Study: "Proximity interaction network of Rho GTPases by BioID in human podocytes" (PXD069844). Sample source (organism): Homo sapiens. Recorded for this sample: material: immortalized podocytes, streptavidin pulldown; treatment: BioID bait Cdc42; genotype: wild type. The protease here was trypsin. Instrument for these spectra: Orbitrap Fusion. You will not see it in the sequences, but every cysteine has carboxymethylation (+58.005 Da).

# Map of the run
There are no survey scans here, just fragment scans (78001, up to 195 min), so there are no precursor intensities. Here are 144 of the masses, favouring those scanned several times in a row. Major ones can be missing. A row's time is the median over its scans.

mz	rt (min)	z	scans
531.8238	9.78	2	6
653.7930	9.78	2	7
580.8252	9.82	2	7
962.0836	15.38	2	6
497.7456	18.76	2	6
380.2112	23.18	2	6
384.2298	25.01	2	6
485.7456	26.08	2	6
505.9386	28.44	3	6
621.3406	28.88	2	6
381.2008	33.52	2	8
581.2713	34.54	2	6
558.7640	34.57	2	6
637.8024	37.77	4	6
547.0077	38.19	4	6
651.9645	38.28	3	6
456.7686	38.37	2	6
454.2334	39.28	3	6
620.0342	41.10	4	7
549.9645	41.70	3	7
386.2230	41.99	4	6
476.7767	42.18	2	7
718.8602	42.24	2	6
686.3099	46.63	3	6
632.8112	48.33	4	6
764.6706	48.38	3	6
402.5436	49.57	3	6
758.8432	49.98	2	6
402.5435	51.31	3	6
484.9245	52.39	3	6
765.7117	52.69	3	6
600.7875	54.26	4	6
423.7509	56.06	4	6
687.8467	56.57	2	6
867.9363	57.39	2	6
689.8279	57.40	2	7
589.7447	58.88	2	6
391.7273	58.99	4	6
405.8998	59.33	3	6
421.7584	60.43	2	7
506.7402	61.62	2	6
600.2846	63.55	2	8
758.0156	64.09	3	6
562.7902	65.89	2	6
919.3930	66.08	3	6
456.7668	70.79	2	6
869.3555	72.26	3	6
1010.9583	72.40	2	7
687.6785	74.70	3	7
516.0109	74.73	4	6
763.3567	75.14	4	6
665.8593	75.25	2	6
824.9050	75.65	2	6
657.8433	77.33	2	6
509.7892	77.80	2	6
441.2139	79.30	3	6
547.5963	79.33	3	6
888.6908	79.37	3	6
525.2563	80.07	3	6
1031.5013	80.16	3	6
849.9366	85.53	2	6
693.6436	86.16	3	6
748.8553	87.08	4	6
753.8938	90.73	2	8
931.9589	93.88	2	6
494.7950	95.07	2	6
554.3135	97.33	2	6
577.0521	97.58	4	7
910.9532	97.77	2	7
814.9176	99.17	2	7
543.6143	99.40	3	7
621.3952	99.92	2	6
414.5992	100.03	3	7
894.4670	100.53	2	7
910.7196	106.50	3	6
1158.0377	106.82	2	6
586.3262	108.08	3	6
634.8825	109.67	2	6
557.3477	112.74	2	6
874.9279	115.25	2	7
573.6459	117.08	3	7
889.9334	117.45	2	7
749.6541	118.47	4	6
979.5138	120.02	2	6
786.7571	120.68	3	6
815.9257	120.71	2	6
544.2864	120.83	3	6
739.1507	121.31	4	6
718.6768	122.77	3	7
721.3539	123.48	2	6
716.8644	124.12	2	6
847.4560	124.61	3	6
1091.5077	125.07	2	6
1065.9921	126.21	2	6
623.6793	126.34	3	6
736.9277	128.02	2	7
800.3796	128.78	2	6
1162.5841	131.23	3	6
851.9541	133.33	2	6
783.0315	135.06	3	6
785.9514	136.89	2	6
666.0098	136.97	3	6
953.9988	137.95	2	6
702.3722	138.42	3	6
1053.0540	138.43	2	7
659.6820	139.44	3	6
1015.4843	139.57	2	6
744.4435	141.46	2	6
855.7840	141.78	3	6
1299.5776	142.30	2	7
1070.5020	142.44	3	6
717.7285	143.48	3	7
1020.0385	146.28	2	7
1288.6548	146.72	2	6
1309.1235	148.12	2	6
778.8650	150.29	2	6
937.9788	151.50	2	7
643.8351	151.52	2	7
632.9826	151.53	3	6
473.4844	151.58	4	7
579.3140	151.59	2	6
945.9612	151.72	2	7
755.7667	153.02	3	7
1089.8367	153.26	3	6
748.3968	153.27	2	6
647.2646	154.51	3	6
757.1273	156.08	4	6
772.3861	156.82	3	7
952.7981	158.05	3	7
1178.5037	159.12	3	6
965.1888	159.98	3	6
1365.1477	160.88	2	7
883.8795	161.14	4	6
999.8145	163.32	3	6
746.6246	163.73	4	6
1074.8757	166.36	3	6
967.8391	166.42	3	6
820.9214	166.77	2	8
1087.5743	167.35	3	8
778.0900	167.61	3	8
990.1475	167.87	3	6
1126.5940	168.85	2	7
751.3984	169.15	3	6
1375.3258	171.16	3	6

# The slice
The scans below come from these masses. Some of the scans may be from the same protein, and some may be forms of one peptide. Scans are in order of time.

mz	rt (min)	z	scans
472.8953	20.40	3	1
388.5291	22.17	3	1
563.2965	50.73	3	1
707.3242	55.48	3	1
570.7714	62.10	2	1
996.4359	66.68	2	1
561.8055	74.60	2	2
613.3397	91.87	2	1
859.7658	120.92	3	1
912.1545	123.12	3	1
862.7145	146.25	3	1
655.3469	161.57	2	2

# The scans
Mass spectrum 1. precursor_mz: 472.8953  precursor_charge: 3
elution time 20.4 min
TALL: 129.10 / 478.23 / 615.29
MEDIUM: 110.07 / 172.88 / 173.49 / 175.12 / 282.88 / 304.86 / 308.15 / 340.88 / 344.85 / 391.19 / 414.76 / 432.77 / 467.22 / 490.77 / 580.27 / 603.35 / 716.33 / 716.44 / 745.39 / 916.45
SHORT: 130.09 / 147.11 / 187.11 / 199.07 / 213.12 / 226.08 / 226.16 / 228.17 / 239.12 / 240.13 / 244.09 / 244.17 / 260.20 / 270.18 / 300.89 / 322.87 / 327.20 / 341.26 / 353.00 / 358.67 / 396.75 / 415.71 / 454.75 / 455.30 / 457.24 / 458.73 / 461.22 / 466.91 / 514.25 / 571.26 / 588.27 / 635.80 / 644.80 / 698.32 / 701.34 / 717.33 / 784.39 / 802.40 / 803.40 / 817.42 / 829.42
Proposed peptide: KENESLTHSTDR - firm
From: Palladin (PALLD, Q8WX93)
Peak annotations: y1 at 175.12, y3 at 391.19, y4 at 478.23, y5 at 615.29, y5(2+) at 308.15, y6 at 716.33, y6(2+) at 358.67, y7 at 829.42, y8 at 916.45, y8(2+) at 458.73, y10(2+) at 580.27, y11(2+) at 644.80, b5 at 588.27, b6 at 701.34, b7 at 802.40, y6-18 at 698.32, y9-18(2+) at 514.25, y11-18(2+) at 635.80, b2-18 at 240.13, b7-18 at 784.39, parent-17(3+) at 467.22, imm(H) at 110.07

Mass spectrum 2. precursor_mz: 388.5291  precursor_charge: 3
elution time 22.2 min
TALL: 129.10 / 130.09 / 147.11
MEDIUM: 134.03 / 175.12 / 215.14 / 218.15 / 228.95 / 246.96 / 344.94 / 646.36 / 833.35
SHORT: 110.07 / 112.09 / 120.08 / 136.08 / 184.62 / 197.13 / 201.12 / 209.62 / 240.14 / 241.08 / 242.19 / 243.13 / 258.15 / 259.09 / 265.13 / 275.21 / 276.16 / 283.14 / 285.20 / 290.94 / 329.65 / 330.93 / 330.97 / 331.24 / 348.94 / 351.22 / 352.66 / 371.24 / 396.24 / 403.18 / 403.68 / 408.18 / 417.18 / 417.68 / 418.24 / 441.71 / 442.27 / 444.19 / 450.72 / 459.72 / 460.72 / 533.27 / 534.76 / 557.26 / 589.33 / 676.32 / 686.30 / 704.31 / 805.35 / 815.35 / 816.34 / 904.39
Proposed peptide: RKCEEEIAK - firm
From: Kinesin-1 heavy chain (KIF5B, P33176)
Peak annotations: y1 at 147.11, y2 at 218.15, y3 at 331.24, y5 at 589.33, b2 at 285.20, b5 at 704.31, b5(2+) at 352.66, b6 at 833.35, b6(2+) at 417.18, y1-18 at 129.10, y1-17 at 130.09, y2-17 at 201.12, y4-18 at 442.27, b4-18 at 557.26, b5-18 at 686.30, b6-18 at 815.35, b6-17 at 816.34, b6-18(2+) at 408.18, a5 at 676.32, a6 at 805.35, imm(R-17) at 112.09

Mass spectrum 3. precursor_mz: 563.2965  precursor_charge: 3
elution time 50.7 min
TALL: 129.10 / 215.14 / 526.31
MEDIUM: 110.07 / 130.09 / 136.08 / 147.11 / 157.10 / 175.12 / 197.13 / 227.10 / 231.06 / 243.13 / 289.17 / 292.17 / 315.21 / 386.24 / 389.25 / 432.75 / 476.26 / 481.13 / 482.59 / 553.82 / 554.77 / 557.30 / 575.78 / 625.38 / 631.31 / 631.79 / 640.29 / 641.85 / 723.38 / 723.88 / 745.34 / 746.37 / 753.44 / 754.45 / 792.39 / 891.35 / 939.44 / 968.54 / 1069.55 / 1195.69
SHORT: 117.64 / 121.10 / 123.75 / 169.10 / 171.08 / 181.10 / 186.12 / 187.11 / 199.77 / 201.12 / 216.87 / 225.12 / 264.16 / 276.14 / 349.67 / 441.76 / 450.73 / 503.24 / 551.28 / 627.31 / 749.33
Proposed peptide: EIYKDANTQVHTLR - firm
From: Formin-like protein 2 (FMNL2, Q96PY5)
Peak annotations: y1 at 175.12, y3 at 389.25, y4 at 526.31, y5 at 625.38, y6 at 753.44, y8 at 968.54, y11(2+) at 641.85, y12(2+) at 723.38, b2 at 243.13, y3-18(2+) at 186.12, y8-17(2+) at 476.26, b2-18 at 225.12, b5-18 at 631.31, a2 at 215.14, parent-18(3+) at 557.30, imm(H) at 110.07, imm(Y) at 136.08, y12(2+) isotope at 723.88

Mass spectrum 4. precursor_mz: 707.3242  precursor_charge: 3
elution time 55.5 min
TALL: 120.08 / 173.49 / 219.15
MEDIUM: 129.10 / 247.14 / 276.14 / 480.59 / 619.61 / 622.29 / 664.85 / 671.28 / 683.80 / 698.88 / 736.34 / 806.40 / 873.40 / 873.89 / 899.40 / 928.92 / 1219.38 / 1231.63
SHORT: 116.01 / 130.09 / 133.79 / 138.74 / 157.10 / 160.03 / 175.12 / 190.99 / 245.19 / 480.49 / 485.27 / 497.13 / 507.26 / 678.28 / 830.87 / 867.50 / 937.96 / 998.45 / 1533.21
Proposed peptide: VFQSSTSQEQVYNDCAKK - good
From: Kinesin-1 heavy chain (KIF5B, P33176)
Peak annotations: y4 at 507.26, y5 at 622.29, y6 at 736.34, y7 at 899.40, y8 at 998.45, y15(2+) at 873.40, b2 at 247.14, y1-18 at 129.10, y1-17 at 130.09, y11-17(2+) at 683.80, y16-17(2+) at 928.92, a2 at 219.15, imm(F) at 120.08

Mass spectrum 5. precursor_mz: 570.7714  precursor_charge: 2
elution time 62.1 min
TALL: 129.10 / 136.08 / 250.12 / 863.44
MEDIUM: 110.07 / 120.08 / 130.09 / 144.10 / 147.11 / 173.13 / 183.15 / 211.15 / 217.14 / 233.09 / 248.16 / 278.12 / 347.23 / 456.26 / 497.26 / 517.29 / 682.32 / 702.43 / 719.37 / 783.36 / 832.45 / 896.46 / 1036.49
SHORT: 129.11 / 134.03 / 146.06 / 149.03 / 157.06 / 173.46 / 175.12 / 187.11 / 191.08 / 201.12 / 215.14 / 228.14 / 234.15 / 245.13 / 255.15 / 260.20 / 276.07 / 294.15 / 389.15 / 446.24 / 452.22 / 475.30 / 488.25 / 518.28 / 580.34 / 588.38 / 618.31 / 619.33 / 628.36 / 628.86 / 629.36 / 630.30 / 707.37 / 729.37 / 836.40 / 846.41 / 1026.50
Proposed peptide: NYCNIQVTK - firm
From: Coatomer subunit delta (ARCN1, P48444)
Peak annotations: y1 at 147.11, y2 at 248.16, y3 at 347.23, y4 at 475.30, y5 at 588.38, y6 at 702.43, y7 at 863.44, y8 at 1026.50, b2 at 278.12, y1-18 at 129.10, y1-17 at 130.09, y7-17 at 846.41, a2 at 250.12, imm(Y) at 136.08

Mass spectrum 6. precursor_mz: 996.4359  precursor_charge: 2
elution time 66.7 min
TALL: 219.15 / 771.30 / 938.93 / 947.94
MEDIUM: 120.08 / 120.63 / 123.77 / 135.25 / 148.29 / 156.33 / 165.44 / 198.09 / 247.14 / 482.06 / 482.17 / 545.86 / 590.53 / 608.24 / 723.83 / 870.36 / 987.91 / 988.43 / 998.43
Against scan 4, this peptide measures about 128.09 Da lighter. The peaks in common include scan 4's b2. Moved by the same mass: scan 4's y6 to 608.24 (y5 here), y7 to 771.30 (y6 here), y8 to 870.36 (y7 here).
Proposed peptide: VFQSSTSQEQVYNDCAK - good
From: Kinesin-1 heavy chain (KIF5B, P33176)
Peak annotations: y5 at 608.24, y6 at 771.30, y7 at 870.36, y8 at 998.43, b2 at 247.14, a2 at 219.15, parent-17(2+) at 987.91, imm(F) at 120.08

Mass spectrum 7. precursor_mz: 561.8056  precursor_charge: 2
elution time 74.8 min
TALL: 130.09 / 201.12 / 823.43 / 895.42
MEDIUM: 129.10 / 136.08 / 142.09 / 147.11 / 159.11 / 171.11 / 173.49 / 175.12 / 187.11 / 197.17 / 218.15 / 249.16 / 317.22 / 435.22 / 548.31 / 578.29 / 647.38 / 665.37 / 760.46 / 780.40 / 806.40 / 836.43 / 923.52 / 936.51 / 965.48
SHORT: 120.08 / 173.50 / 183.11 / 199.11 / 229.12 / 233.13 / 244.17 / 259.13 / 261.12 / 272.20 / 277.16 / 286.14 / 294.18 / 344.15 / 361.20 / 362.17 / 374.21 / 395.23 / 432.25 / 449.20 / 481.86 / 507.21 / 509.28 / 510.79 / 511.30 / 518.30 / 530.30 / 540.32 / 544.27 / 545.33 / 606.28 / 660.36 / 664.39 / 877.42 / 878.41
Proposed peptide: VTVDDYLVAK - firm
From: Sorting nexin-13 (SNX13, Q9Y5W8)
Peak annotations: y1 at 147.11, y2 at 218.15, y3 at 317.22, y7 at 823.43, b2 at 201.12, b7 at 806.40, y1-18 at 129.10, y1-17 at 130.09, b2-18 at 183.11, a3 at 272.20, int DDYL at 507.21, imm(Y) at 136.08
Likely also present: TPYIVLSGSGK (2+, m/z 561.31): b2 at 199.11, b3 at 362.17, y5 at 435.22, y6 at 548.31, y7 at 647.38, y8 at 760.46, y9 at 923.52

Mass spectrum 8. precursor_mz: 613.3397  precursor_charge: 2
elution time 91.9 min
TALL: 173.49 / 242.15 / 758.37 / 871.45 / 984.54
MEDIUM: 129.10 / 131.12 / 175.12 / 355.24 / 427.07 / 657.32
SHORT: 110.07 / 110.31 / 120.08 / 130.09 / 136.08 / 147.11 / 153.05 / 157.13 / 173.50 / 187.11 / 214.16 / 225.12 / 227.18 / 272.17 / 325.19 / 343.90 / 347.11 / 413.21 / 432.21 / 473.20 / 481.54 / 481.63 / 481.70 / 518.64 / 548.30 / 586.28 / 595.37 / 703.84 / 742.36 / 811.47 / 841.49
Proposed peptide: LQILTALCHR - firm
From: Tyrosine-protein kinase BAZ1B (BAZ1B, Q9UIG0)
Peak annotations: y1 at 175.12, y3 at 473.20, y4 at 586.28, y5 at 657.32, y6 at 758.37, y7 at 871.45, y8 at 984.54, b2 at 242.15, b3 at 355.24, y9-17(2+) at 548.30, b2-17 at 225.12, a2 at 214.16, int IL at 227.18, imm(H) at 110.07

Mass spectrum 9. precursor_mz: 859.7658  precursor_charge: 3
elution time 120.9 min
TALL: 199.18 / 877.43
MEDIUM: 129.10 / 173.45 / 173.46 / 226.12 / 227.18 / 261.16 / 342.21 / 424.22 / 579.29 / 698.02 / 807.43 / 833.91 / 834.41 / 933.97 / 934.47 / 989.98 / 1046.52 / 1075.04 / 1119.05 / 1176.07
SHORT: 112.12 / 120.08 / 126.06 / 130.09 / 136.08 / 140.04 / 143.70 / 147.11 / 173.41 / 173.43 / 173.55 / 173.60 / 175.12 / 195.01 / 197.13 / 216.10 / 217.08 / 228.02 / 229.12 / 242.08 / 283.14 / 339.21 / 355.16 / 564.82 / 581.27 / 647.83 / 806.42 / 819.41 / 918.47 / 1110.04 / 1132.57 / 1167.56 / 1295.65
Proposed peptide: no reliable match

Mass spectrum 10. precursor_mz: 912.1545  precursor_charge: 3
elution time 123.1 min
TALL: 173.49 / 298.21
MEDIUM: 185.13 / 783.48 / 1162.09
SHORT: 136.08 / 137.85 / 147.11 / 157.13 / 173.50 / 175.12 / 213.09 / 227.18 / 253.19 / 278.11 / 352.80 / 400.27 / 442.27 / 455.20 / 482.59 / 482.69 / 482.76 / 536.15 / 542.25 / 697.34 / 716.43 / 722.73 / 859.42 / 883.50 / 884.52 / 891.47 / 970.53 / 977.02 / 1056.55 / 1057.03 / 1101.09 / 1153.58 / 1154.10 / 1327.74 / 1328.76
Proposed peptide: unknown
Some peaks fit a peptide that may have been co-isolated: AILLPDLSEPNNEPLFSPASEVPRK (3+, m/z 911.82): y1 at 147.11, b2 at 185.13, b3 at 298.21, y3 at 400.27, y8 at 883.50, y9 at 970.53, y12 at 1327.74

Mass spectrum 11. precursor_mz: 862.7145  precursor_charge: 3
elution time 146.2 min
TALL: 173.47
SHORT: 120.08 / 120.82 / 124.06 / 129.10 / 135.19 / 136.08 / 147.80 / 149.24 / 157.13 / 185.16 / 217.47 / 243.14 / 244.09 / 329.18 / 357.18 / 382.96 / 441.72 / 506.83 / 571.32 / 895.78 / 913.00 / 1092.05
Proposed peptide: no reliable match

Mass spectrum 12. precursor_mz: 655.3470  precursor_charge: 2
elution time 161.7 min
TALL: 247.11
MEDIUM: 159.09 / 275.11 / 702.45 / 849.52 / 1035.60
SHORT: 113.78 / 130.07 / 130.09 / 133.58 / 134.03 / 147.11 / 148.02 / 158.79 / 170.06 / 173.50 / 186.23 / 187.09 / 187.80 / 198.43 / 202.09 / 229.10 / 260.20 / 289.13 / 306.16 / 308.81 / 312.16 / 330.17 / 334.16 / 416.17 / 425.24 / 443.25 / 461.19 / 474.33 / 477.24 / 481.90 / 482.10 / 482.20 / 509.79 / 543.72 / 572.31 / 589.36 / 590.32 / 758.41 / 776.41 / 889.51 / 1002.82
Proposed peptide: CIWFLDTLIK - firm
From: DNA-directed RNA polymerase I subunit RPA49 (POLR1E, Q9GZS1)
Peak annotations: y1 at 147.11, y2 at 260.20, y4 at 474.33, y5 at 589.36, y6 at 702.45, y7 at 849.52, y8 at 1035.60, b2 at 275.11, b3 at 461.19, y1-17 at 130.09, y8-17(2+) at 509.79, a1 at 134.03, a2 at 247.11, int WF-28 at 306.16, int LDT-18 at 312.16, int LDT at 330.17, int WF at 334.16, int FLDT at 477.24, imm(W) at 159.09

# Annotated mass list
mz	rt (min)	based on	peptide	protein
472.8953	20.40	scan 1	KENESLTHSTDR	PALLD
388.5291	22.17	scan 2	RKCEEEIAK	KIF5B
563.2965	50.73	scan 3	EIYKDANTQVHTLR	FMNL2
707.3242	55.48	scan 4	VFQSSTSQEQVYNDCAKK	KIF5B
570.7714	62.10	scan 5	NYCNIQVTK	ARCN1
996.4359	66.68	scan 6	VFQSSTSQEQVYNDCAK	KIF5B
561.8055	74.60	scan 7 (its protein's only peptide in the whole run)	VTVDDYLVAK	SNX13 (rests on one peptide)
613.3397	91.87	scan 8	LQILTALCHR	BAZ1B
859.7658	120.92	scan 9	unlabelled	-
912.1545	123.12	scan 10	unlabelled	-
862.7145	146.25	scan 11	unlabelled	-
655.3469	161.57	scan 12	CIWFLDTLIK	POLR1E

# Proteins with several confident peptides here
- Scans 2, 4 and 6: 3 peptides of Kinesin-1 heavy chain (KIF5B, P33176). These scans cover residues 51-68 and 419-427 of its 963 residues.